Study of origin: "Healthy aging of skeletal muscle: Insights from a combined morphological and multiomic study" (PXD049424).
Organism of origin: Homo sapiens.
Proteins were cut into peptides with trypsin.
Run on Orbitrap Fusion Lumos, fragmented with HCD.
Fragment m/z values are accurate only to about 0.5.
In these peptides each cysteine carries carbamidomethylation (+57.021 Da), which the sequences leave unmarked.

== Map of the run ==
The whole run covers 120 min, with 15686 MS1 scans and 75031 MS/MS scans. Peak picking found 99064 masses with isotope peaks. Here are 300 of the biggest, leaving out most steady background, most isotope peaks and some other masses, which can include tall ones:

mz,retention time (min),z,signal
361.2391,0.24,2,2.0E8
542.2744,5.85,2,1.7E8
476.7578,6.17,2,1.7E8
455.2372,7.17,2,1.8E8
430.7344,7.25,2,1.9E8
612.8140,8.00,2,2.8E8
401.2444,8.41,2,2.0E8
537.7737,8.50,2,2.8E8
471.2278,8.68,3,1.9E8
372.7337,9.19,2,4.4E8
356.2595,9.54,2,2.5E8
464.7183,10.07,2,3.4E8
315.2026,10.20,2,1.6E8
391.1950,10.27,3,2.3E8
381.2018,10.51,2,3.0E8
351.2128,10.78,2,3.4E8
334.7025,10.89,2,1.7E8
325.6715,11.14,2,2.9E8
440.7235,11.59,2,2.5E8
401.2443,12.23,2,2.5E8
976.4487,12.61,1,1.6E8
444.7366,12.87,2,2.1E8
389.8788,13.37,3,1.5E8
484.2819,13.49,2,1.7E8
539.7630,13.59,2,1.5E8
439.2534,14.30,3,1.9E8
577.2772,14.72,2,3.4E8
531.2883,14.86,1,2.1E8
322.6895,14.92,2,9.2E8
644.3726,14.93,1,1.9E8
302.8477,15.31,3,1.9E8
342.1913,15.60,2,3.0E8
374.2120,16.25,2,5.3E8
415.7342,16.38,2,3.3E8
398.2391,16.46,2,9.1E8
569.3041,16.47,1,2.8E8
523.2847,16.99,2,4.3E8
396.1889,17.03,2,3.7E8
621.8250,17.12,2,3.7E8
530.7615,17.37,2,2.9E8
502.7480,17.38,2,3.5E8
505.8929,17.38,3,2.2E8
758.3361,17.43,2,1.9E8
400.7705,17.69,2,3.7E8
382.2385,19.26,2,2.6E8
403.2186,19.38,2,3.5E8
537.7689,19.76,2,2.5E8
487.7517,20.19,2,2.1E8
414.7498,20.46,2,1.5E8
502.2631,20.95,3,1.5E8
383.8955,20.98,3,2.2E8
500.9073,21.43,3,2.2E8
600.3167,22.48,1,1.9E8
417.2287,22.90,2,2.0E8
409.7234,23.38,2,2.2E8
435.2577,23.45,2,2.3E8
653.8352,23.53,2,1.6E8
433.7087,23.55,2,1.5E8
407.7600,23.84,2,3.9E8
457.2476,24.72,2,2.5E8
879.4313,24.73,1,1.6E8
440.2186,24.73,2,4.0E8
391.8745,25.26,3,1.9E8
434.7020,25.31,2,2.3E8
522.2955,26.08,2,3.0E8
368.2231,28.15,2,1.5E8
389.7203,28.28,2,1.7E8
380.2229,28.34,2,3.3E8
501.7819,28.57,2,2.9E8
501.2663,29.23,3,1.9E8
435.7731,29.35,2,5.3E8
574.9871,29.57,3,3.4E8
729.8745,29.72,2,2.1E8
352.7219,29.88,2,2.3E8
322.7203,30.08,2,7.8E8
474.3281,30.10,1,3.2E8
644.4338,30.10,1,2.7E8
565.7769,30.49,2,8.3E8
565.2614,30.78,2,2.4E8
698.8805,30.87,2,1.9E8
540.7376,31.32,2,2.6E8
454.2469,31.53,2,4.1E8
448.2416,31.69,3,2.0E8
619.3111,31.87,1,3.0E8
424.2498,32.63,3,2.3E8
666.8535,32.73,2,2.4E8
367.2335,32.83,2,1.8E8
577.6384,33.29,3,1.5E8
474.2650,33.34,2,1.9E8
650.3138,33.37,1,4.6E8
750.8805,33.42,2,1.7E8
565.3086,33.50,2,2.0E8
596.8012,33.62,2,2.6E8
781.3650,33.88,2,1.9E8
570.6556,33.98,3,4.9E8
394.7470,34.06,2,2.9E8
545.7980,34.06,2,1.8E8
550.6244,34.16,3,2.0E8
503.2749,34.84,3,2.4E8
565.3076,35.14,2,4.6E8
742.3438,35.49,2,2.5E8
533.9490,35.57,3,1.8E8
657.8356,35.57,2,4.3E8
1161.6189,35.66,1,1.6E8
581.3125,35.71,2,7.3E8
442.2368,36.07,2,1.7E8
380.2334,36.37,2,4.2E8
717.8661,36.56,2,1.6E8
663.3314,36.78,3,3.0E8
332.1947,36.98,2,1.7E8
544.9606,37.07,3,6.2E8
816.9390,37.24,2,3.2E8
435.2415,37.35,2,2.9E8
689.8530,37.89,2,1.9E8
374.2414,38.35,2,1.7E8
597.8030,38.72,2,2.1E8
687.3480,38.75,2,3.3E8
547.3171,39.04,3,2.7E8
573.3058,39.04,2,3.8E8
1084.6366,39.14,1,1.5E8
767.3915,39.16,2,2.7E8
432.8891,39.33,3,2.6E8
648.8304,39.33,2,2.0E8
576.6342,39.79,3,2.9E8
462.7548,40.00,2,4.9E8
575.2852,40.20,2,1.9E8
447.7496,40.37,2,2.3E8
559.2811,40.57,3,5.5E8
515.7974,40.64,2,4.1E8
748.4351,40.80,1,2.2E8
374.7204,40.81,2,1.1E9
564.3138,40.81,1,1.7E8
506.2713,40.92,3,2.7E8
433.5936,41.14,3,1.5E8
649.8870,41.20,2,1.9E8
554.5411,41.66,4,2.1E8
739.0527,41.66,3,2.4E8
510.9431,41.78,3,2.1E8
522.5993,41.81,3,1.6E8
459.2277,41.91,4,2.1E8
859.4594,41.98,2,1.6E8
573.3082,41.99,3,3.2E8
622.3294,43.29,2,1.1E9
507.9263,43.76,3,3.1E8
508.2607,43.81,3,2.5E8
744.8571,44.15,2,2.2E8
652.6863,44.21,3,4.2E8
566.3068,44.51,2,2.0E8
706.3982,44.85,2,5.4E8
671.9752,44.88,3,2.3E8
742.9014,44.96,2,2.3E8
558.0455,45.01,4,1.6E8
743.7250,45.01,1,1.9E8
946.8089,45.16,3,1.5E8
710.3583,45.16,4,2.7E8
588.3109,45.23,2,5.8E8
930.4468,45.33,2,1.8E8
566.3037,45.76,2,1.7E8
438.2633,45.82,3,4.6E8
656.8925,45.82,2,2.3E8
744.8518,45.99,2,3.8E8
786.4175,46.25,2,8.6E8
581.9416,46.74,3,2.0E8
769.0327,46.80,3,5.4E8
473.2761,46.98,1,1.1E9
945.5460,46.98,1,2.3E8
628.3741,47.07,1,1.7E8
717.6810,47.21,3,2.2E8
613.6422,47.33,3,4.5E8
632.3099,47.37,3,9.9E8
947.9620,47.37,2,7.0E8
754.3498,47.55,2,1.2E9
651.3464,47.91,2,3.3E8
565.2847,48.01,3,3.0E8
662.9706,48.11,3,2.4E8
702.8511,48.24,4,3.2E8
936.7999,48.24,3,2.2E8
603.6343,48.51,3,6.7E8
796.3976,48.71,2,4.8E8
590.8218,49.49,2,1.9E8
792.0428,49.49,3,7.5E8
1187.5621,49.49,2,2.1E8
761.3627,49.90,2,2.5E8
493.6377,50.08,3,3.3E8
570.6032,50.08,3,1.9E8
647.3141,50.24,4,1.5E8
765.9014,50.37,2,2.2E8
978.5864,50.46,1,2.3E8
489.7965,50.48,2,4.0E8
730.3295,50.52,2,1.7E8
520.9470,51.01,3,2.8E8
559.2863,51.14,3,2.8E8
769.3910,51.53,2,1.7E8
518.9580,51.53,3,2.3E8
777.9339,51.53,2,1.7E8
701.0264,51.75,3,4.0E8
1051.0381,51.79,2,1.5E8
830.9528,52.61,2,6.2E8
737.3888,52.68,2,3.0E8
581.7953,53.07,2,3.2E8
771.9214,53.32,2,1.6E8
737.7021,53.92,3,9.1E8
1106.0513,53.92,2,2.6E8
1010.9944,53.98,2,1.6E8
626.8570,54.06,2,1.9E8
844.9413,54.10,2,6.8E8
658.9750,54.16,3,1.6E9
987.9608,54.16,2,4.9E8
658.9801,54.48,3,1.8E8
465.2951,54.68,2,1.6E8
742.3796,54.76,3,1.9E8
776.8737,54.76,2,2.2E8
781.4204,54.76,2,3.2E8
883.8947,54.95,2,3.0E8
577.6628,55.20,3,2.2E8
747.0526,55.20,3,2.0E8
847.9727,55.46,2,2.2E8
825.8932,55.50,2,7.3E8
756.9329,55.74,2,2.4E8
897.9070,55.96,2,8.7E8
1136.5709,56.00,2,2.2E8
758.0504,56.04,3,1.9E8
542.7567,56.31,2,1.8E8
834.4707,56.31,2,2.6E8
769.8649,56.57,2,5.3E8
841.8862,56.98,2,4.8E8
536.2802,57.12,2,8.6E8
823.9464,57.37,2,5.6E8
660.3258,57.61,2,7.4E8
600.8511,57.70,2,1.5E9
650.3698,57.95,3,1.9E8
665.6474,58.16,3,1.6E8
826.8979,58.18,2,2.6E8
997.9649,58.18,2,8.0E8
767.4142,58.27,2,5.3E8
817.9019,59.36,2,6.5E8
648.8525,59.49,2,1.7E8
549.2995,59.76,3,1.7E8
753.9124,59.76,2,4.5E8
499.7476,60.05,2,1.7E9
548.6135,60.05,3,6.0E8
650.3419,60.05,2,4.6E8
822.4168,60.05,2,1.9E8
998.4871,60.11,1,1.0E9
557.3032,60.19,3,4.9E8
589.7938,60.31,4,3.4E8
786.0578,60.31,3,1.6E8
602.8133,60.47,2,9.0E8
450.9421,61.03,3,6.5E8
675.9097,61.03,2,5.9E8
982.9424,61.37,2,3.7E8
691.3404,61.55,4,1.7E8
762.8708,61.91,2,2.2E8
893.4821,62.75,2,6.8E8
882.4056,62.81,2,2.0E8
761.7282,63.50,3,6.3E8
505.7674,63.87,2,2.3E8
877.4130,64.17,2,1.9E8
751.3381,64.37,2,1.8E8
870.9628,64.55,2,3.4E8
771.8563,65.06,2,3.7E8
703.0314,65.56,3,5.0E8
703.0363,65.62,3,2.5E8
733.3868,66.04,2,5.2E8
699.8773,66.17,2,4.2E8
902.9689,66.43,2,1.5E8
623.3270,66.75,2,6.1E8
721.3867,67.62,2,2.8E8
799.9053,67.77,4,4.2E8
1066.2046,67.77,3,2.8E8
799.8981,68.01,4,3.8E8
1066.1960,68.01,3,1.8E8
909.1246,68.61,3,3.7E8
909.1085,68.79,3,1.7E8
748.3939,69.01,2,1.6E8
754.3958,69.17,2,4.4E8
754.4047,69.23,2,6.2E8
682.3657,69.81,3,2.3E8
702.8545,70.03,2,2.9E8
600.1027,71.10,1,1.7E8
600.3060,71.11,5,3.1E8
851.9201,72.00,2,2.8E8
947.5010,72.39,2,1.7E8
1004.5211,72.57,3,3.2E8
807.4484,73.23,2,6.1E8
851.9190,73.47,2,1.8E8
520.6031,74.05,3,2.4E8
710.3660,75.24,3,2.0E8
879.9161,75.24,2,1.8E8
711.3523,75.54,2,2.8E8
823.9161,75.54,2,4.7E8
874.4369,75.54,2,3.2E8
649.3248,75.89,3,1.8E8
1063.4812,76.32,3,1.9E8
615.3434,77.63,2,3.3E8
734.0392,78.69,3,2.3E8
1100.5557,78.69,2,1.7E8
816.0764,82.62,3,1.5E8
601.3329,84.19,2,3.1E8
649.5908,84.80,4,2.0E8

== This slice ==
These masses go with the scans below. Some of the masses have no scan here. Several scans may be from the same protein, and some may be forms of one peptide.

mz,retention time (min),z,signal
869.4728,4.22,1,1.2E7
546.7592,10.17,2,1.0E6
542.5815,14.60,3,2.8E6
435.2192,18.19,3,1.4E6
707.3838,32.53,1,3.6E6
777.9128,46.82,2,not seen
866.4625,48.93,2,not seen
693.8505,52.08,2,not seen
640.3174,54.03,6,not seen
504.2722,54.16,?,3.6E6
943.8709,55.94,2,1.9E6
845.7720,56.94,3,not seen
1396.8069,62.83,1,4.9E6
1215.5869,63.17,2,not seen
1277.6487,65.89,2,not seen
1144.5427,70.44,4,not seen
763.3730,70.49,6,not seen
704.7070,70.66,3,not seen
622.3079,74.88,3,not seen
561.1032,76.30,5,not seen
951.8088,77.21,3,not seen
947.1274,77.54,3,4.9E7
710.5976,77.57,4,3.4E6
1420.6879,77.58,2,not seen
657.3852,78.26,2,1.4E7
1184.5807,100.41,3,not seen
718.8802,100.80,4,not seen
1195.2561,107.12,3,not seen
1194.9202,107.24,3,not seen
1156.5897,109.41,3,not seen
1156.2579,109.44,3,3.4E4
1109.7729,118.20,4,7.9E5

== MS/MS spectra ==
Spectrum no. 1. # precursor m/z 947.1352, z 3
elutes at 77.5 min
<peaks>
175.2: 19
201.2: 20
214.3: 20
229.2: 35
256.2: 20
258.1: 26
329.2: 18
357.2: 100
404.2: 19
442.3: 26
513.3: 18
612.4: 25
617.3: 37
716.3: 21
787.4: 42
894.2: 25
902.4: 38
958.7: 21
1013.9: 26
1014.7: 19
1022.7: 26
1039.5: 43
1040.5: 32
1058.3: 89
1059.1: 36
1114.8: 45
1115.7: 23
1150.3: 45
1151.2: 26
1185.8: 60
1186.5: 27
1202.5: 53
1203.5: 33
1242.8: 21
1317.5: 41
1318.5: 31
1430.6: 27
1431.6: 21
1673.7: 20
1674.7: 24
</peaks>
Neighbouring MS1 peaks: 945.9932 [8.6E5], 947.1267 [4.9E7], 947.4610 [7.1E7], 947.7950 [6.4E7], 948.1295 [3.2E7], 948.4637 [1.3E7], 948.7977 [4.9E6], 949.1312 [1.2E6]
Proposed peptide: VEQIAAIAQELNELDYHDAVNVNDR
Posterior probability: 0.99
Close rivals: -
Protein: Alpha-actinin-2 (ACTN2, P35609)
Ion assignments:
175.2  y1
201.2  a2
229.2  b2
329.2  a3
357.2  b3
404.2  y3
442.3  a4
513.3  a5
612.4  b6
617.3  y5
716.3  y6
787.4  y7
894.2  y15++
902.4  y8
958.7  y16++
1013.9  y17-NH3++ or y17-H2O++
1022.7  y17++
1039.5  y9
1040.5  y9 M+1
1058.3  y18++
1114.8  y19++
1150.3  y20++
1185.8  y21++
1202.5  y10
1203.5  y10 M+1
1317.5  y11
1318.5  y11 M+1
1430.6  y12
1431.6  y12 M+1
1673.7  y14
1674.7  y14 M+1

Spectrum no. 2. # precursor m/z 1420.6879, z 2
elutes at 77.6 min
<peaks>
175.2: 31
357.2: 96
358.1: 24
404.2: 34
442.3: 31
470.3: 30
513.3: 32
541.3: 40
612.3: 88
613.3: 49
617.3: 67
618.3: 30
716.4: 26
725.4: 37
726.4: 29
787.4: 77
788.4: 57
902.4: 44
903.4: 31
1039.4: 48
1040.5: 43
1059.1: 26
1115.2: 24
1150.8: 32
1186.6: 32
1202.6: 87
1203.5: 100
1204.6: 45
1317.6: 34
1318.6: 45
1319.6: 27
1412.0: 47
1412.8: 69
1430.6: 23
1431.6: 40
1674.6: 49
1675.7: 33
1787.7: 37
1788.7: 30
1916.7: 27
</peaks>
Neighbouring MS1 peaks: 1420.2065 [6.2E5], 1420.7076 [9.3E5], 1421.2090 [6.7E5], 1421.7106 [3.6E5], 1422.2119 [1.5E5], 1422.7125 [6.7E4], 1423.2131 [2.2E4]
Proposed peptide: VEQIAAIAQELN[Deamidated]ELDYHDAVNVNDR
Posterior probability: 0.45
Close rivals: VEQIAAIAQELNELDYHDAVN[Deamidated]VNDR, 0.20
These differ only in where the modification sits.
Protein: Alpha-actinin-2 (ACTN2, P35609), if the peptide is right
Ion assignments (best match):
175.2  y1
357.2  b3
358.1  b3 M+1
404.2  y3
442.3  a4
470.3  b4
513.3  a5
541.3  b5
612.3  b6
617.3  y5
618.3  y5 M+1
716.4  y6
725.4  b7
787.4  y7
902.4  y8
903.4  y8 M+1
1039.4  y9
1115.2  y19++
1150.8  y20++
1202.6  y10
1317.6  y11
1412.0  precursor-H2O++
1430.6  y12
1674.6  y14
1675.7  y14 M+1
1787.7  y15
1788.7  y15 M+1
1916.7  y16

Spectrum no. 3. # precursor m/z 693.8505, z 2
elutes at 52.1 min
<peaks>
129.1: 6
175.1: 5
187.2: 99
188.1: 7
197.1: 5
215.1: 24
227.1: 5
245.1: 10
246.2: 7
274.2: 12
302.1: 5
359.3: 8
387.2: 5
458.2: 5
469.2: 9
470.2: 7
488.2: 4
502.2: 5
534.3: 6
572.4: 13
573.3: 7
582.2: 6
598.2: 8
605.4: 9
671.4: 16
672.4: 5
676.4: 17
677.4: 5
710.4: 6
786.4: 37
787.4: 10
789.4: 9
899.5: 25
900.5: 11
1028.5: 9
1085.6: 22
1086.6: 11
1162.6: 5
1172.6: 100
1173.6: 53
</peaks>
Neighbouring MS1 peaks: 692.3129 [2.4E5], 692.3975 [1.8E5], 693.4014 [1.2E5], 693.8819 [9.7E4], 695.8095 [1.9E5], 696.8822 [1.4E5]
Proposed peptide: [Gln->pyro-Glu]-QLEDELAAMQKK
Posterior probability: 0.90
Close rivals: -
Protein: Tropomyosin alpha-3 chain (TPM3, P06753)
Ion assignments:
129.1  y1-H2O
197.1  a2
469.2  b4
534.3  y4
598.2  b5
605.4  y5
676.4  y6
677.4  y6 M+1
789.4  y7
1162.6  y10

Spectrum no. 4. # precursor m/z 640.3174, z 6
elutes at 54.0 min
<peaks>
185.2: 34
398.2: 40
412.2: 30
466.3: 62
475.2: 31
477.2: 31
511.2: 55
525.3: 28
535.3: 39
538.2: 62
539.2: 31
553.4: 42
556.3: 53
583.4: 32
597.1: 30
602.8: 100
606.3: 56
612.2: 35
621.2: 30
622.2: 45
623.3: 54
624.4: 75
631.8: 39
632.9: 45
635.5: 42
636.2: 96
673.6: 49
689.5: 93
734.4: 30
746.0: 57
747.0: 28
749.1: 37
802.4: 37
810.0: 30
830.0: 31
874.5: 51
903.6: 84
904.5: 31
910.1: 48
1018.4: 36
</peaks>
Proposed peptide: NNIDKLEGDHQLIQEALVFDNKHTNYTMEHIR picked at isotope +1
Posterior probability: 0.40
Close rivals: NNIDKLEGDHQLIQEALVFDNKHTN[Deamidated]YTMEHIR, 0.25; NNIDKLEGDHQLIQEALVFDN[Deamidated]KHTNYTMEHIR, 0.10
Protein: Alpha-actinin-2 (ACTN2, P35609), if the peptide is right
Ion assignments (best match):
632.9  b11++
673.6  y16+++
689.5  b12++
746.0  b13++
810.0  b14++
874.5  b15++
910.1  b16++

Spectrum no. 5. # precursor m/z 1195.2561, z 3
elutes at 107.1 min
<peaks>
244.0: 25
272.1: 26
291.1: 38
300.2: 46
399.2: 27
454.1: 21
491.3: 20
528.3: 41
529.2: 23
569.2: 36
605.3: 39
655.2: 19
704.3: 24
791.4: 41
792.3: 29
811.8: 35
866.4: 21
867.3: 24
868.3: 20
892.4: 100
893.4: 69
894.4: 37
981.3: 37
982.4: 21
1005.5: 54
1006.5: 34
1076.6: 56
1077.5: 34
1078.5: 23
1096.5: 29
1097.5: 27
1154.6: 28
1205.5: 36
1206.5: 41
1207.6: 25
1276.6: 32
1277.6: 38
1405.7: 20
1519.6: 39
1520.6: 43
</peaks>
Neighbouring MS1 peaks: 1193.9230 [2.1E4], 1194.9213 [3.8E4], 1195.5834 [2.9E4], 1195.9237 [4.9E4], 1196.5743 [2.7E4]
Proposed peptide: WLVEPQIDDPNSNLEEAINEAEAITSVNSLGSK picked at isotope +1
Posterior probability: 0.75
Close rivals: -
Protein: Endonuclease domain-containing 1 protein (ENDOD1, O94919), if the peptide is right
Ion assignments:
272.1  a2
291.1  y3
300.2  b2
399.2  b3
491.3  y5
528.3  b4
605.3  y6
704.3  y7
791.4  y8
866.4  b7
892.4  y9
893.4  y9 M+1
981.3  y19++ or b8
1005.5  y10
1006.5  y10 M+1
1076.6  y11
1077.5  y11 M+1
1096.5  b9
1205.5  y12
1276.6  y13
1405.7  y14
1519.6  y15
1520.6  y15 M+1

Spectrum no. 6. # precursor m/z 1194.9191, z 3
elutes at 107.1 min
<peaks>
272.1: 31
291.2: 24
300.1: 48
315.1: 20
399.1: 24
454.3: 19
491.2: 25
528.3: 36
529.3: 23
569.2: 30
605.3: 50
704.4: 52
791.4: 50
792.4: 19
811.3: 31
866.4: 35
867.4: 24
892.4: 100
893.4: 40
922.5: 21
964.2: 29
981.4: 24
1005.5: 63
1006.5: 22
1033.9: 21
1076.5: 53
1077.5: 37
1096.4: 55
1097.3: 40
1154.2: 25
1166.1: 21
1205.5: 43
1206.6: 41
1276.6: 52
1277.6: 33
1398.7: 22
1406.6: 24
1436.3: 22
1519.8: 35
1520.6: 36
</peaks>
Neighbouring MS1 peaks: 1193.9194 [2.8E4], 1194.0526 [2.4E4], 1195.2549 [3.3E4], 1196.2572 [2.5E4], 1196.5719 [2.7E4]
Proposed peptide: WLVEPQIDDPNSNLEEAINEAEAITSVNSLGSK
Posterior probability: 0.99
Close rivals: -
Protein: Endonuclease domain-containing 1 protein (ENDOD1, O94919)
Ion assignments:
272.1  a2
291.2  y3
300.1  b2
399.1  b3
491.2  y5
528.3  b4
605.3  y6
704.4  y7
791.4  y8
792.4  y8 M+1
866.4  b7
867.4  b7 M+1
892.4  y9
893.4  y9 M+1
981.4  b8 or y19++
1005.5  y10
1006.5  y10 M+1
1076.5  y11
1077.5  y11 M+1
1096.4  b9
1097.3  b9 M+1
1154.2  b20++
1205.5  y12
1276.6  y13
1277.6  y13 M+1
1406.6  y27-H2O++
1519.8  y15
1520.6  y15 M+1

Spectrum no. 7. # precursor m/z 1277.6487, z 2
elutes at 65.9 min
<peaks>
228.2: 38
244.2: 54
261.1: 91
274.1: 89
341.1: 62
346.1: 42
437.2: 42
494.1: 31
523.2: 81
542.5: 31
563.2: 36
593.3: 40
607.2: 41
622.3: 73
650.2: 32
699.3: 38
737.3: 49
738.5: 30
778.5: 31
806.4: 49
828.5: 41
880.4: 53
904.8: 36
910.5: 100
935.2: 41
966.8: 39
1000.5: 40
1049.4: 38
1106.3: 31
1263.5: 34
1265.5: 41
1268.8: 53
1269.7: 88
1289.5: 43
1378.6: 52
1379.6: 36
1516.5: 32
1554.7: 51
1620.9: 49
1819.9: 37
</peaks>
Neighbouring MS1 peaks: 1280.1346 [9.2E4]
Proposed peptide: N[Deamidated]NIDKLEGDHQLIQEALVFDNK
Posterior probability: 0.50
Close rivals: NN[Deamidated]IDKLEGDHQLIQEALVFDNK, 0.45
These differ only in where the modification sits.
Protein: Alpha-actinin-2 (ACTN2, P35609)
Ion assignments (best match):
261.1  y2
523.2  y4
622.3  y5
699.3  b6
806.4  y7
910.5  b16++
1000.5  b9
1049.4  y18++
1265.5  b11
1268.8  precursor-H2O++
1289.5  y11
1378.6  b12
1379.6  b12 M+1
1554.7  y13
1819.9  b16

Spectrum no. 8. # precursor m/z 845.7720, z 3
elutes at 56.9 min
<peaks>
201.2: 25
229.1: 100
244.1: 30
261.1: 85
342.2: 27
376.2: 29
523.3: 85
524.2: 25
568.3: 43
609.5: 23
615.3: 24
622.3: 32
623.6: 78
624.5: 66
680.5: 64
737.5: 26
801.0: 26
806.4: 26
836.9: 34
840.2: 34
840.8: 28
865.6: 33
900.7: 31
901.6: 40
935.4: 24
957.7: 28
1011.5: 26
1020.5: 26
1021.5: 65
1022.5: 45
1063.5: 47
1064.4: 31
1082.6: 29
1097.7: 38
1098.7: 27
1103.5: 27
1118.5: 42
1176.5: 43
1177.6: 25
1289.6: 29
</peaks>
Proposed peptide: NNIDKLEGD[Dehydrated]HQLIQEALVFDNK
Posterior probability: 0.55
Close rivals: NNIDKLE[Dehydrated]GDHQLIQEALVFDNK, 0.20; NNID[Dehydrated]KLEGDHQLIQEALVFDNK, 0.10
These differ only in where the modification sits.
Protein: Alpha-actinin-2 (ACTN2, P35609)
Ion assignments (best match):
201.2  a2
229.1  b2
244.1  y2-NH3
261.1  y2
342.2  b3
376.2  y3
523.3  y4
524.2  y4 M+1
622.3  y5
623.6  b11++
680.5  b12++
801.0  b14++
806.4  y7
865.6  b15++
900.7  b16++
935.4  y8
957.7  b17++
1063.5  y9
1064.4  y9 M+1
1097.7  y19++
1118.5  b10
1176.5  y10
1177.6  y10 M+1
1289.6  y11

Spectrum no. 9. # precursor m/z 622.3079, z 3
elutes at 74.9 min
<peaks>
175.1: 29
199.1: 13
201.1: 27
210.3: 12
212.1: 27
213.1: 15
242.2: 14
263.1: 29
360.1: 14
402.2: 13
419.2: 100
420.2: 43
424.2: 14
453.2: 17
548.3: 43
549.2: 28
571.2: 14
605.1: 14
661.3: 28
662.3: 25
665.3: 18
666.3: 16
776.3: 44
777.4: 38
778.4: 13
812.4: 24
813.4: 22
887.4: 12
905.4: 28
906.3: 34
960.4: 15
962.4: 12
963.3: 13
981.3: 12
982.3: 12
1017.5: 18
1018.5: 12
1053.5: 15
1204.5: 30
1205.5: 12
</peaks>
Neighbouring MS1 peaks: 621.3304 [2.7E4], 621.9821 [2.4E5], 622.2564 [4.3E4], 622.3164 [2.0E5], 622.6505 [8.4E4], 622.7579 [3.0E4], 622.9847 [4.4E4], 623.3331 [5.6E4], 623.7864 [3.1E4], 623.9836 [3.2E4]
Proposed peptide: KIPN[Deamidated]PDFFEDLEPFR
Posterior probability: 0.90
Close rivals: -
Protein: Calnexin (CANX, P27824)
Ion assignments:
175.1  y1
210.3  y3++
242.2  b2
402.2  y3-NH3
419.2  y3
453.2  y7++
548.3  y4
661.3  y5
776.3  y6
812.4  y13++
887.4  y7-H2O
905.4  y7
960.4  b8
1204.5  b10
1205.5  b10 M+1

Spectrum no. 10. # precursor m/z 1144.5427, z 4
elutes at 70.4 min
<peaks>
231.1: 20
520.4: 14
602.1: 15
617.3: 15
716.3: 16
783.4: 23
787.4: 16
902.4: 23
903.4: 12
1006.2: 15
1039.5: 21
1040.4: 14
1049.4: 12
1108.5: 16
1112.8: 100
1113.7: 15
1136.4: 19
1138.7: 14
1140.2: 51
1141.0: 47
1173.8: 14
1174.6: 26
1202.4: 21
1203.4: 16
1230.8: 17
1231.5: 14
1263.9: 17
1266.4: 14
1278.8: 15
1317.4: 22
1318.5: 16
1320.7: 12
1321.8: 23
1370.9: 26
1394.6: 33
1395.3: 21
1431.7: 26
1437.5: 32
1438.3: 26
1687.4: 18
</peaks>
Proposed peptide: KHEAFESDLAAHQDRVEQIAAIAQELN[Deamidated]ELDYHDAVNVNDR
Posterior probability: 0.20
Close rivals: KHEAFESDLAAHQDRVEQ[Deamidated]IAAIAQELNELDYHDAVNVNDR, 0.15; KHEAFESDLAAHQ[Deamidated]DRVEQIAAIAQELNELDYHDAVNVNDR, 0.15; KHEAFESDLAAHQDRVEQIAAIAQ[Deamidated]ELNELDYHDAVNVNDR, 0.15
These differ only in where the modification sits.
Protein: Alpha-actinin-2 (ACTN2, P35609), if the peptide is right
Ion assignments (best match):
520.4  y9++ or b9-H2O++
602.1  y10++
617.3  y5
716.3  y6
783.4  b21+++
787.4  y7
902.4  y8
903.4  y8 M+1
1006.2  b27+++
1039.5  y9
1049.4  b28+++ or y18-H2O++
1138.7  b20++
1140.2  precursor-H2O++++
1202.4  y10
1203.4  y10 M+1
1230.8  b22++
1263.9  b33+++
1266.4  b23++
1278.8  y34+++
1317.4  y11
1318.5  y11 M+1
1321.8  y35+++ or b24-NH3++
1370.9  y36+++ or y24++
1394.6  b25++ or y37+++
1437.5  y38+++
1687.4  b30++

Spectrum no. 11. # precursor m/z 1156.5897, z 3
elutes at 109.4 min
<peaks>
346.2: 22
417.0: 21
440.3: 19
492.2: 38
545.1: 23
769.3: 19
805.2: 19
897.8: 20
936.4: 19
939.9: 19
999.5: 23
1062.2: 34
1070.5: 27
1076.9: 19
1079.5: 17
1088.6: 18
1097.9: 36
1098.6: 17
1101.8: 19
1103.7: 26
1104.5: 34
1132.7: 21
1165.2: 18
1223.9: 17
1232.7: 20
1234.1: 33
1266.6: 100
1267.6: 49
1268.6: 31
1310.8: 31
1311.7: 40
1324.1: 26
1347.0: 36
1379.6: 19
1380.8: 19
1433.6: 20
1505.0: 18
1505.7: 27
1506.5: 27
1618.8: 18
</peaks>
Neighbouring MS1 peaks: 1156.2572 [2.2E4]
Proposed peptide: ETADTDTAEQVIASFRILASDKPYILAEELR picked at isotope +2
Posterior probability: 0.30
Close rivals: ETADTDTAEQ[Deamidated]VIASFRILASDKPYILAEELR picked at isotope +1, 0.30
A deamidated peptide is hard to tell from a heavier isotope of the unmodified one.
Protein: Alpha-actinin-2 (ACTN2, P35609), if the peptide is right
Ion assignments (best match):
417.0  b4 or y3
769.3  y20+++
805.2  b8
1062.2  b10
1079.5  y29+++
1097.9  b30+++
1103.7  y9
1266.6  y22++
1311.7  b24++
1433.6  y12
1618.8  y29++

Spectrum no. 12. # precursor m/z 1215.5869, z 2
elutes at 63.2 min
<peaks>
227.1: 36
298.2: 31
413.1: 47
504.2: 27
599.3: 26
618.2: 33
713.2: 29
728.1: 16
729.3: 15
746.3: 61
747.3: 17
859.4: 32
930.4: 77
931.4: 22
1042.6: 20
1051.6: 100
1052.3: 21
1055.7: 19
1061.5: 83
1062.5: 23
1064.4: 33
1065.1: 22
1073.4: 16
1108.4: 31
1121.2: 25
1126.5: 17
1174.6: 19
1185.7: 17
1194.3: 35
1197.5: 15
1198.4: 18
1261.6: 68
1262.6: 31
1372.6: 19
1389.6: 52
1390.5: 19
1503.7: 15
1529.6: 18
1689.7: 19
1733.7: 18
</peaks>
Proposed peptide: ATLPEADGER[Deamidated]QSIMAIQNEVEK
Posterior probability: 0.40
Close rivals: -
Protein: Alpha-actinin-2 (ACTN2, P35609), if the peptide is right
Ion assignments:
504.2  y4
618.2  y5
746.3  y6
747.3  y6 M+1
859.4  y7
930.4  y8
931.4  y8 M+1
1061.5  y9
1062.5  y9 M+1
1073.4  y19++
1174.6  y10
1261.6  y11
1262.6  y11 M+1
1372.6  y12-NH3
1389.6  y12
1390.5  y12 M+1
1529.6  y13-NH3

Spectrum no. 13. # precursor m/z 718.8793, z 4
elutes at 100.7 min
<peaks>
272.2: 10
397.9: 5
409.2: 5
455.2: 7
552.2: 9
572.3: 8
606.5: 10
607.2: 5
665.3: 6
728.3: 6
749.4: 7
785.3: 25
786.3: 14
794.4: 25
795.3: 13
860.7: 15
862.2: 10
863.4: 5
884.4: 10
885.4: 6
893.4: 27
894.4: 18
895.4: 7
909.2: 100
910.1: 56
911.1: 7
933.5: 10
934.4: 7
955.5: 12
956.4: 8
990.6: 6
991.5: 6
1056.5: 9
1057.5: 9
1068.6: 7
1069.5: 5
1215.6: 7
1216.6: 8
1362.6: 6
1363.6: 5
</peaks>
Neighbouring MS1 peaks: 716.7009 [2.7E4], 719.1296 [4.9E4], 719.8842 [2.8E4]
Proposed peptide: AHQNTLEVYPPFLFFLAVGGVYHPR
Posterior probability: 0.99
Close rivals: -
Protein: Glutathione S-transferase 3, mitochondrial (MGST3, O14880)
Ion assignments:
272.2  y2
397.9  b7++
409.2  y3
552.2  b5
572.3  y4
606.5  y16+++
665.3  b6
728.3  y6
785.3  y7
786.3  y7 M+1
794.4  b7
795.3  b7 M+1
860.7  y15++
884.4  y8
885.4  y8 M+1
893.4  b8
894.4  b8 M+1
909.2  y16++
955.5  y9
956.4  y9 M+1
990.6  y17++
1056.5  b9
1068.6  y10
1069.5  y10 M+1
1215.6  y11
1362.6  y12
1363.6  y12 M+1

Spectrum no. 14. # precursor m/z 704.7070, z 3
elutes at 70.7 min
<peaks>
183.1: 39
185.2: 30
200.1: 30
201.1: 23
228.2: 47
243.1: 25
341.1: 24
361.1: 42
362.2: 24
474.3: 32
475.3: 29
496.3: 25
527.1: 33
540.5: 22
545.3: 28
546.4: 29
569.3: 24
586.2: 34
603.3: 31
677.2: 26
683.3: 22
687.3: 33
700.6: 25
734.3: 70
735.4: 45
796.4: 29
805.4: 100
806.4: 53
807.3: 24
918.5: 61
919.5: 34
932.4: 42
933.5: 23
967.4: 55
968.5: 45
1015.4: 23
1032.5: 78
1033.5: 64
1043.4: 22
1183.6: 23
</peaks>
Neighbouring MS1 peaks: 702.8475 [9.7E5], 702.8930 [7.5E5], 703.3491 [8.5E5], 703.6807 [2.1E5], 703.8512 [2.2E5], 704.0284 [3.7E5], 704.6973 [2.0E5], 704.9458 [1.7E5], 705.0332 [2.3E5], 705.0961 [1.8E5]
Proposed peptide: LNKDDPIGNINLAMEIAE[Methyl]K
Posterior probability: 0.75
Close rivals: LNKDDPIGNINLAMEIAEK[Methyl], 0.10
These differ only in where the modification sits.
Protein: Alpha-actinin-2 (ACTN2, P35609)
Ion assignments (best match):
200.1  a2
228.2  b2
361.1  y3
474.3  y4
569.3  b5-NH3
586.2  b5
603.3  y5
683.3  b6
734.3  y6
796.4  b7
805.4  y7
806.4  y7 M+1
918.5  y8
919.5  y8 M+1
967.4  b9
1032.5  y9
1033.5  y9 M+1

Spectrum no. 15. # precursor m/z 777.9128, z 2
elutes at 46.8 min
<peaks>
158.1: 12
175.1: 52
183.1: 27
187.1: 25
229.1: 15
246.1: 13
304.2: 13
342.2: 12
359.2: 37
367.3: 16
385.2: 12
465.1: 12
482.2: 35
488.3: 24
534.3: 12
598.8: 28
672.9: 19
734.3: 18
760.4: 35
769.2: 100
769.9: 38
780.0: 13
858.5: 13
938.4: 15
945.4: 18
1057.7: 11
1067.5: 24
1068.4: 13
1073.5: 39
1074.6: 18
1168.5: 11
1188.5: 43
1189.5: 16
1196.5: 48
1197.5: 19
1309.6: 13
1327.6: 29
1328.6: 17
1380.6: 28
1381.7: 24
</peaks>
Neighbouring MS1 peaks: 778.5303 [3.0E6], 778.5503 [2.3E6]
Proposed peptide: PIRDQSLQEELAR
Posterior probability: 0.99
Close rivals: -
Protein: Alpha-actinin-2 (ACTN2, P35609)
Ion assignments:
158.1  y1-NH3
175.1  y1
183.1  a2
229.1  y2-NH3
246.1  y2
342.2  y3-NH3
359.2  y3
367.3  b3
465.1  b4-NH3
482.2  b4
488.3  y4
534.3  b9++
598.8  b10++
672.9  y11++
769.2  precursor-H2O++
858.5  y7
938.4  b8
945.4  y8
1067.5  b9
1068.4  b9 M+1
1073.5  y9
1074.6  y9 M+1
1168.5  a10
1188.5  y10
1189.5  y10 M+1
1196.5  b10
1197.5  b10 M+1
1309.6  b11
1327.6  y11-NH3
1328.6  y11-NH3 M+1
1380.6  b12
1381.7  b12 M+1

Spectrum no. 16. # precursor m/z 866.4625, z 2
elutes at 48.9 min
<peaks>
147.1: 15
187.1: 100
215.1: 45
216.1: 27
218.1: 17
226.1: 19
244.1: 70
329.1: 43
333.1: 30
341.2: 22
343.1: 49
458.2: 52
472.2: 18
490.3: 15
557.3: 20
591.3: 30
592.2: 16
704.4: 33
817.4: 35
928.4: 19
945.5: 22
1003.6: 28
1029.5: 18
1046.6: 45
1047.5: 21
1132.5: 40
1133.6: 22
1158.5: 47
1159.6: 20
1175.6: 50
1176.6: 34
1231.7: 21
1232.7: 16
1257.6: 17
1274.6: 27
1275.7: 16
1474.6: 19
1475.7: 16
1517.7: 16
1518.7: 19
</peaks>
Proposed peptide: TINEVETQILTR[Deamidated]DAK
Posterior probability: 0.90
Close rivals: -
Protein: Alpha-actinin-2 (ACTN2, P35609)
Ion assignments:
147.1  y1
187.1  a2
215.1  b2
218.1  y2
329.1  b3
333.1  y3
458.2  b4
472.2  y4-H2O
490.3  y4
557.3  b5
591.3  y5
704.4  y6
817.4  y7
928.4  y8-NH3
945.5  y8
1029.5  y9-NH3
1046.6  y9
1047.5  y9 M+1
1158.5  y10-NH3
1159.6  y10-NH3 M+1
1175.6  y10
1176.6  y10 M+1
1257.6  y11-NH3
1274.6  y11
1275.7  y11 M+1
1517.7  y13

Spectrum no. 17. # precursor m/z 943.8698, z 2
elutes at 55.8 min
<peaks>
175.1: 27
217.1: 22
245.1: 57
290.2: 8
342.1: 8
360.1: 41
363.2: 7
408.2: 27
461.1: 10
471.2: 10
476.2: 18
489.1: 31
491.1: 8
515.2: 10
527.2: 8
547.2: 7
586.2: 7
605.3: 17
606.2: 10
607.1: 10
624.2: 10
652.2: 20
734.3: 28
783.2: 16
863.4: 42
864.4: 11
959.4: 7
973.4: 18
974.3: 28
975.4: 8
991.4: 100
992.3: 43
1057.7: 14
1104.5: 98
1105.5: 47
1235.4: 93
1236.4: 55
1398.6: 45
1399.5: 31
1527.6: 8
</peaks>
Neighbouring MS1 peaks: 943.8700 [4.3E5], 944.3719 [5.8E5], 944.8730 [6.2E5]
Proposed peptide: DEDEYMIQEEEWDR
Posterior probability: 0.99
Close rivals: -
Protein: Alpha-actinin-2 (ACTN2, P35609)
Ion assignments:
175.1  y1
217.1  a2
245.1  b2
290.2  y2
342.1  b3-H2O
360.1  b3
461.1  a4
471.2  b4-H2O
476.2  y3
489.1  b4
605.3  y4
624.2  a5
652.2  b5
734.3  y5
783.2  b6
863.4  y6
864.4  y6 M+1
973.4  y7-H2O
974.3  y7-NH3
975.4  y7-NH3 M+1
991.4  y7
992.3  y7 M+1
1104.5  y8
1105.5  y8 M+1
1235.4  y9
1236.4  y9 M+1
1398.6  y10
1399.5  y10 M+1
1527.6  y11

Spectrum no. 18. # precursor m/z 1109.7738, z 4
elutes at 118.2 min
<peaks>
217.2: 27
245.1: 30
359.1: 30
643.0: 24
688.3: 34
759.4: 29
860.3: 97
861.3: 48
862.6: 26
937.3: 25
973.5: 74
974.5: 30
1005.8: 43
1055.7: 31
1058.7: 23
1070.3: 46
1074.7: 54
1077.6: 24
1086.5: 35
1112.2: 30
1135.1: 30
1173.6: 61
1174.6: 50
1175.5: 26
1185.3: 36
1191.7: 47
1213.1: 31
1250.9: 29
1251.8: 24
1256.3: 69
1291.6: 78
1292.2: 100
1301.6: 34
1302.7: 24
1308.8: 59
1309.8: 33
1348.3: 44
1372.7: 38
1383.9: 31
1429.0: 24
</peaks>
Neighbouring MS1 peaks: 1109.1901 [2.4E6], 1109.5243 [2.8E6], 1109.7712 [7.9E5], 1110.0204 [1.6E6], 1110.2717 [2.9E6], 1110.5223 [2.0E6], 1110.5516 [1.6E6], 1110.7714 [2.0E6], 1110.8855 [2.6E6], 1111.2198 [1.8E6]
Proposed peptide: AAPFNNWM[Oxidation]EGAMEDLQDMFIVHSIEEIQSLITAHEQFK
Posterior probability: 0.55
Close rivals: AAPFNNWMEGAM[Oxidation]EDLQDMFIVHSIEEIQSLITAHEQFK, 0.25; AAPFNNWMEGAMEDLQDM[Oxidation]FIVHSIEEIQSLITAHEQFK, 0.10
These differ only in where the modification sits.
Protein: Alpha-actinin-2 (ACTN2, P35609)
Ion assignments (best match):
688.3  y5
759.4  y6
860.3  y7
861.3  y7 M+1
937.3  y16++
973.5  y8
974.5  y8 M+1
1086.5  y9
1173.6  y10
1174.6  y10 M+1
1185.3  y20++
1250.9  y21++
1301.6  y11
1302.7  y11 M+1
1429.0  y24++

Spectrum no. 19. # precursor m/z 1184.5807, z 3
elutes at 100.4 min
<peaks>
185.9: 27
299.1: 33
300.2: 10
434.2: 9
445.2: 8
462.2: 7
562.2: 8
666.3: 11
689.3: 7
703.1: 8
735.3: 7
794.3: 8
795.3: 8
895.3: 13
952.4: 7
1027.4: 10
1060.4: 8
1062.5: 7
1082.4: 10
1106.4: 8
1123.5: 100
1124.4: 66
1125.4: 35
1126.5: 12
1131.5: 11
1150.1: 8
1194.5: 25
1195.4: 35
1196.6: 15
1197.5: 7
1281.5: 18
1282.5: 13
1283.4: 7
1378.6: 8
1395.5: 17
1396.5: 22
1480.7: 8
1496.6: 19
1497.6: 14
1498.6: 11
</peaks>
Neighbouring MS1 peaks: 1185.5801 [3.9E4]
Proposed peptide: GQLYPFSLSSDVQVATFTLTNSAPMTQSFQER picked at isotope +1
Posterior probability: 0.90
Close rivals: -
Protein: Endonuclease domain-containing 1 protein (ENDOD1, O94919)
Ion assignments:
185.9  b2
299.1  b3
434.2  a4
445.2  b4-NH3
462.2  b4
666.3  y5
689.3  b6-NH3
794.3  y6
895.3  y7
1062.5  b10-H2O
1106.4  y9-NH3
1123.5  y9
1124.4  y9 M+1
1194.5  y10
1195.4  b11
1196.6  b11 M+1
1281.5  y11
1282.5  y11 M+1
1378.6  y12-NH3
1395.5  y12
1496.6  y13
1497.6  y13 M+1

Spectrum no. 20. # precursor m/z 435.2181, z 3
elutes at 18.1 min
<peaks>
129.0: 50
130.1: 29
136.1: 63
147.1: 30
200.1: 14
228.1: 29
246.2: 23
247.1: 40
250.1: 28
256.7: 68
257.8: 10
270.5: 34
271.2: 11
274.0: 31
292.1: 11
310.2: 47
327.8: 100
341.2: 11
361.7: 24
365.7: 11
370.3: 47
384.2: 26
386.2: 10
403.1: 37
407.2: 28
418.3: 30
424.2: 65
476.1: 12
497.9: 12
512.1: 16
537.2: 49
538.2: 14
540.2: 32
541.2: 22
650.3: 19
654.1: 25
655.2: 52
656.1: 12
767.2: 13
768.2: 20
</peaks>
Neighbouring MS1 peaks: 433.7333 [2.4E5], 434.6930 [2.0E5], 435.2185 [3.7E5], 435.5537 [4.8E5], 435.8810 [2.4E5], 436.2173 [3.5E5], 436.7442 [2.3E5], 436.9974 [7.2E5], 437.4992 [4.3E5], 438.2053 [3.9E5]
Proposed peptide: QYE[Dehydrated]HNIINYK
Posterior probability: 0.80
Close rivals: -
Protein: Alpha-actinin-2 (ACTN2, P35609), if the peptide is right
Ion assignments:
129.0  y1-H2O
136.1  immonium Y
147.1  y1
270.5  b4++
274.0  b2-H2O
292.1  b2
310.2  y2
327.8  b5++
384.2  b6++
403.1  b3
407.2  y3-NH3
424.2  y3
497.9  b8++ or y8-H2O++
537.2  y4
538.2  y4 M+1
540.2  b4
650.3  y5
654.1  b5
767.2  b6

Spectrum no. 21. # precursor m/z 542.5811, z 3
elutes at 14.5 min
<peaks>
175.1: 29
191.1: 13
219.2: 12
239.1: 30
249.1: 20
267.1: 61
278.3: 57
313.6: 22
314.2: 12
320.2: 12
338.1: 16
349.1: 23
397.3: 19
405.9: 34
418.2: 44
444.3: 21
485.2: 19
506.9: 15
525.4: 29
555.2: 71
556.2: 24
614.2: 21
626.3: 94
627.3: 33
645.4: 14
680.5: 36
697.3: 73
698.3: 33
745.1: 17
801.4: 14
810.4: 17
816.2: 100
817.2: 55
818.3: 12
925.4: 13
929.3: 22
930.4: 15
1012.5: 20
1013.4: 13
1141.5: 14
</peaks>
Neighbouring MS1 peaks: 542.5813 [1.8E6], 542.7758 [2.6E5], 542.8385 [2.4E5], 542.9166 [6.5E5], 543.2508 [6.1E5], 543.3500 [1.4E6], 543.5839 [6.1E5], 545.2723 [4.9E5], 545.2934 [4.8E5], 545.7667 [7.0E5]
Proposed peptide: HEAFESDLAAHQDR
Posterior probability: 0.99
Close rivals: -
Protein: Alpha-actinin-2 (ACTN2, P35609) (or a close relative)
Ion assignments:
175.1  y1
239.1  a2
249.1  b2-H2O
267.1  b2
278.3  y4++
313.6  y5++
338.1  b3
349.1  y6++
405.9  y7++
418.2  y3
485.2  b4
506.9  y9++
555.2  y4
556.2  y4 M+1
614.2  b5
626.3  y5
627.3  y5 M+1
680.5  y12++
697.3  y6
698.3  y6 M+1
745.1  y13++
810.4  y7
816.2  b7
817.2  b7 M+1
925.4  y8
929.3  b8
930.4  b8 M+1
1012.5  y9
1013.4  y9 M+1
1141.5  y10

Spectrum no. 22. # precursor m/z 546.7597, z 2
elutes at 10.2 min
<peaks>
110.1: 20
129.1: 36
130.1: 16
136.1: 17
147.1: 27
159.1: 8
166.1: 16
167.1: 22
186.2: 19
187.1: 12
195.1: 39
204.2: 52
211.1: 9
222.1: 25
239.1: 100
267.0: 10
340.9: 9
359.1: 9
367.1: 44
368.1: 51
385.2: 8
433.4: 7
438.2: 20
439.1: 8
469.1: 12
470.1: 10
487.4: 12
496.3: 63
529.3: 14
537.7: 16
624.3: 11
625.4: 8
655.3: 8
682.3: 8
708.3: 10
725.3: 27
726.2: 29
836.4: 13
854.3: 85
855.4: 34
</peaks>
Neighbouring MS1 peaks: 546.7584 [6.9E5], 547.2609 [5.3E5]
Proposed peptide: THETWAYGK
Posterior probability: 0.99
Close rivals: -
Protein: Alpha-actinin-2 (ACTN2, P35609)
Ion assignments:
110.1  immonium H
129.1  y1-H2O
136.1  immonium Y
147.1  y1
159.1  immonium W
186.2  y2-H2O
204.2  y2
211.1  a2
239.1  b2
367.1  y3
368.1  b3
438.2  y4
439.1  y4 M+1
469.1  b4
496.3  y8++
537.7  precursor-H2O++
624.3  y5
655.3  b5
708.3  y6-NH3 or b6-H2O
725.3  y6
726.2  b6
854.3  y7
855.4  y7 M+1

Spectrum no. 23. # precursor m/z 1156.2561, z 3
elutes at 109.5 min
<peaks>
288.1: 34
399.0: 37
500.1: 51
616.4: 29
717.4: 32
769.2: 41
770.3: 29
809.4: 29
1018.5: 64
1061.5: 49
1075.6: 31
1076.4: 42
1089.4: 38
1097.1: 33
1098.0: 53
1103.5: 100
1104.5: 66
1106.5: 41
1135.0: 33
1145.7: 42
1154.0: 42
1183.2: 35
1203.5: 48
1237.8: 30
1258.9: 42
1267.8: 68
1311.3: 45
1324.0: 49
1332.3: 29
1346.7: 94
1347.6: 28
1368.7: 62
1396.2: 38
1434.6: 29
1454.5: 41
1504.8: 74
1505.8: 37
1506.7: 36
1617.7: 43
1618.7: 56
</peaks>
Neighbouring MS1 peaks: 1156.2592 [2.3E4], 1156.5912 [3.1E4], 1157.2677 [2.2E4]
Proposed peptide: ETADTDTAEQVIASFR[Deamidated]ILASDKPYILAEELR
Posterior probability: 0.40
Close rivals: -
Protein: Alpha-actinin-2 (ACTN2, P35609), if the peptide is right
Ion assignments:
288.1  y2
500.1  b5-H2O
616.4  y10++
809.4  y14++
1018.5  y17++
1061.5  y18++ or b20++
1097.1  y19++
1103.5  y9
1104.5  y9 M+1
1154.0  y20++
1203.5  y21++
1346.7  y11
1347.6  y11 M+1
1504.8  y13
1505.8  y13 M+1
1617.7  y14
1618.7  y29++

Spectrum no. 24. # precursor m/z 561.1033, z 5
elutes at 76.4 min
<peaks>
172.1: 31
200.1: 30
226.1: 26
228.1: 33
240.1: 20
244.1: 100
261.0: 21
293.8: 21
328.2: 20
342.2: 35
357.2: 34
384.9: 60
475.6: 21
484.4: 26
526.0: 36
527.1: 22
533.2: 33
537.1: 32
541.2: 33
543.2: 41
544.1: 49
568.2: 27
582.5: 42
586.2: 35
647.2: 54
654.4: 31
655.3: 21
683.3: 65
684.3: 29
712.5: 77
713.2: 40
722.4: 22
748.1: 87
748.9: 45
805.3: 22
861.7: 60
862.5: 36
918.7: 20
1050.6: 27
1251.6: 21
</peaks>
Proposed peptide: LNKDDPIGNINLAMEIAEKHLDIPK
Posterior probability: 0.99
Close rivals: -
Protein: Alpha-actinin-2 (ACTN2, P35609)
Ion assignments:
200.1  a2
226.1  y2-H2O
228.1  b2
244.1  y2
293.8  b5++
328.2  a3
342.2  b6++
357.2  y3
484.4  b9++
526.0  y9++
568.2  b5-H2O
582.5  y10++
586.2  b5
654.4  b12++
683.3  b6
684.3  b6 M+1
712.5  y12++
722.4  y6
748.1  y13++
861.7  y15++
1050.6  y9

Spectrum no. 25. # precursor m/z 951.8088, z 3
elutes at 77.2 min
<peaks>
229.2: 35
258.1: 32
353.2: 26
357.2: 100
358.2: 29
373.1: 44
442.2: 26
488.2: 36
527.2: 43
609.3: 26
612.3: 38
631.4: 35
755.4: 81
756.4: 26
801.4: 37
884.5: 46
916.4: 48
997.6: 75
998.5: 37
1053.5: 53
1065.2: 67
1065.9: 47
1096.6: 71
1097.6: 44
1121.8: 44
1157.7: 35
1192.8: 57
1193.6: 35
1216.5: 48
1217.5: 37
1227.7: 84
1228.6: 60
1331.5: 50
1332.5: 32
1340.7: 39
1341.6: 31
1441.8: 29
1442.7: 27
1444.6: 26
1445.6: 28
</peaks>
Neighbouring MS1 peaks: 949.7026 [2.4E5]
Proposed peptide: VEQIAAIAQELNELDYHDAVNVNDR[Methyl]
Posterior probability: 0.45
Close rivals: VEQIAAIAQELNELDYHDAVNVND[Methyl]R, 0.40
These differ only in where the modification sits.
Protein: Alpha-actinin-2 (ACTN2, P35609)
Ion assignments (best match):
229.2  b2
357.2  b3
358.2  b3 M+1
442.2  a4
527.2  y9++ or b10++
612.3  b6
631.4  y5
801.4  y7
916.4  y8
1053.5  y9 or b10
1065.2  y18++
1121.8  y19++
1192.8  y21++
1216.5  y10
1217.5  y10 M+1
1331.5  y11
1332.5  y11 M+1
1444.6  y12
1445.6  y12 M+1

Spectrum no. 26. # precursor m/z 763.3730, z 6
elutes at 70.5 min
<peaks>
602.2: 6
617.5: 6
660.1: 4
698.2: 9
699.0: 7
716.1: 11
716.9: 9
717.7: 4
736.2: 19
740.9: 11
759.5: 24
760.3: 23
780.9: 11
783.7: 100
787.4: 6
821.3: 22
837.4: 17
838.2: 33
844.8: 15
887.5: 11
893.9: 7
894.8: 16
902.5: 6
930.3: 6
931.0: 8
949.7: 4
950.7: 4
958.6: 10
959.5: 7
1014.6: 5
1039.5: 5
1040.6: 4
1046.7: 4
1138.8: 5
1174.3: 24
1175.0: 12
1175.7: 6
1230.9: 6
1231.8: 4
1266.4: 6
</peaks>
Proposed peptide: KHEAFESDLAAHQDRVEQIAAIAQELNELDYHDAVNVNDR picked at isotope +1
Posterior probability: 0.85
Close rivals: -
Protein: Alpha-actinin-2 (ACTN2, P35609)
Ion assignments:
617.5  y5
716.1  y12++ or y6
759.5  b20+++
787.4  y7
837.4  y14++
844.8  b23+++
893.9  y15++
902.5  y8
958.6  y16++
1046.7  b18++
1138.8  b20++
1174.3  b21++
1230.9  b22++
1266.4  b23++

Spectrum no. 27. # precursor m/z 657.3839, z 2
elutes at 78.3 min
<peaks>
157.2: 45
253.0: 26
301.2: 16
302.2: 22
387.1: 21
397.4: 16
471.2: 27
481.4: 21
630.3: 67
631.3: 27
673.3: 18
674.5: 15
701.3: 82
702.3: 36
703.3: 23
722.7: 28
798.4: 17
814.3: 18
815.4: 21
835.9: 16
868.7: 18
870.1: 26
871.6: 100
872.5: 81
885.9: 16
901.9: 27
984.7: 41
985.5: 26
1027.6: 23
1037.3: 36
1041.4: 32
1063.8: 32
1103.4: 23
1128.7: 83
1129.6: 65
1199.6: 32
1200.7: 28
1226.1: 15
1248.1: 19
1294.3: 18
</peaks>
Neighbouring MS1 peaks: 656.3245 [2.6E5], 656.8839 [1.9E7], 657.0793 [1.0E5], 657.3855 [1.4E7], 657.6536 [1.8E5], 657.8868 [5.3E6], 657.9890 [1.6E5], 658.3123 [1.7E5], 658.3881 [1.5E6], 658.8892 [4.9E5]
Proposed peptide: IASGLGLAWIVGR picked at isotope +1
Posterior probability: 0.40
Close rivals: -
Protein: Glutathione S-transferase 3, mitochondrial (MGST3, O14880), if the peptide is right
Ion assignments:
157.2  a2 or y1-H2O
301.2  a4
471.2  a6
481.4  b6-H2O
630.3  y5
631.3  y5 M+1
701.3  y6
702.3  y6 M+1
814.3  y7
871.6  y8
984.7  y9
985.5  y9 M+1
1041.4  y10
1128.7  y11
1129.6  y11 M+1
1199.6  y12
1200.7  y12 M+1

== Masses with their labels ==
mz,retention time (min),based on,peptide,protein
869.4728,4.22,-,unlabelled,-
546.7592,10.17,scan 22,THETWAYGK,ACTN2
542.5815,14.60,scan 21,HEAFESDLAAHQDR,ACTN2 (or a close relative)
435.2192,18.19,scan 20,QYE[Dehydrated]HNIINYK (uncertain),"ACTN2, if the peptide is right"
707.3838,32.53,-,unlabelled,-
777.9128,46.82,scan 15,PIRDQSLQEELAR,ACTN2
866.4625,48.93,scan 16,TINEVETQILTR[Deamidated]DAK,ACTN2
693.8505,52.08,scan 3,[Gln->pyro-Glu]-QLEDELAAMQKK,TPM3
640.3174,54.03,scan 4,NNIDKLEGDHQLIQEALVFDNKHTNYTMEHIR picked at isotope +1 (only a guess),"ACTN2, if the peptide is right"
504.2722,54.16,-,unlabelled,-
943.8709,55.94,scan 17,DEDEYMIQEEEWDR,ACTN2
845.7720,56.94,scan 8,NNIDKLEGD[Dehydrated]HQLIQEALVFDNK (site uncertain),ACTN2
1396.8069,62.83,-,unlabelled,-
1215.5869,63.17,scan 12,ATLPEADGER[Deamidated]QSIMAIQNEVEK (only a guess),"ACTN2, if the peptide is right"
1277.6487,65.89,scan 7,N[Deamidated]NIDKLEGDHQLIQEALVFDNK (site uncertain),ACTN2
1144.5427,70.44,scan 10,KHEAFESDLAAHQDRVEQIAAIAQELN[Deamidated]ELDYHDAVNVNDR (only a guess),"ACTN2, if the peptide is right"
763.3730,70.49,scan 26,KHEAFESDLAAHQDRVEQIAAIAQELNELDYHDAVNVNDR picked at isotope +1,ACTN2
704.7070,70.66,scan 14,LNKDDPIGNINLAMEIAE[Methyl]K (site uncertain),ACTN2
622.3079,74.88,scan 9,KIPN[Deamidated]PDFFEDLEPFR,CANX
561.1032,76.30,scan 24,LNKDDPIGNINLAMEIAEKHLDIPK,ACTN2
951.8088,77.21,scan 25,VEQIAAIAQELNELDYHDAVNVNDR[Methyl] (site uncertain),ACTN2
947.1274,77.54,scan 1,VEQIAAIAQELNELDYHDAVNVNDR,ACTN2
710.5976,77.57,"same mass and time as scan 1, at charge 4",VEQIAAIAQELNELDYHDAVNVNDR,ACTN2
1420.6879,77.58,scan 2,VEQIAAIAQELN[Deamidated]ELDYHDAVNVNDR (only a guess),"ACTN2, if the peptide is right"
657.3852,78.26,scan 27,IASGLGLAWIVGR picked at isotope +1 (only a guess),"MGST3, if the peptide is right"
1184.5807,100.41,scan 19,GQLYPFSLSSDVQVATFTLTNSAPMTQSFQER picked at isotope +1,ENDOD1
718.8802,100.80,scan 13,AHQNTLEVYPPFLFFLAVGGVYHPR,MGST3
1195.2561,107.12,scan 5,WLVEPQIDDPNSNLEEAINEAEAITSVNSLGSK picked at isotope +1 (uncertain),"ENDOD1, if the peptide is right"
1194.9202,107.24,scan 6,WLVEPQIDDPNSNLEEAINEAEAITSVNSLGSK,ENDOD1
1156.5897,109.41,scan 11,ETADTDTAEQVIASFRILASDKPYILAEELR picked at isotope +2 (only a guess),"ACTN2, if the peptide is right"
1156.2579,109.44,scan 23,ETADTDTAEQVIASFR[Deamidated]ILASDKPYILAEELR (only a guess),"ACTN2, if the peptide is right"
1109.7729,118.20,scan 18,AAPFNNWM[Oxidation]EGAMEDLQDMFIVHSIEEIQSLITAHEQFK (site uncertain),ACTN2

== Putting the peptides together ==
- Scans 1, 7, 8, 14, 15, 16, 17, 18, 21, 22, 24, 25 and 26: 11 peptides of Alpha-actinin-2 (ACTN2, P35609). These scans cover residues 15-28, 203-227, 412-420, 443-482, 525-562, 619-631, 690-711 and 734-748 of its 894 residues. 1 of the peptides could also come from a close relative. Scans 2, 4, 10, 11, 12, 20 and 23 may belong here too.
- Scans 6 and 19: 2 peptides of Endonuclease domain-containing 1 protein (ENDOD1, O94919). These scans cover residues 95-127 and 142-173 of its 500 residues. Scan 5 may belong here too.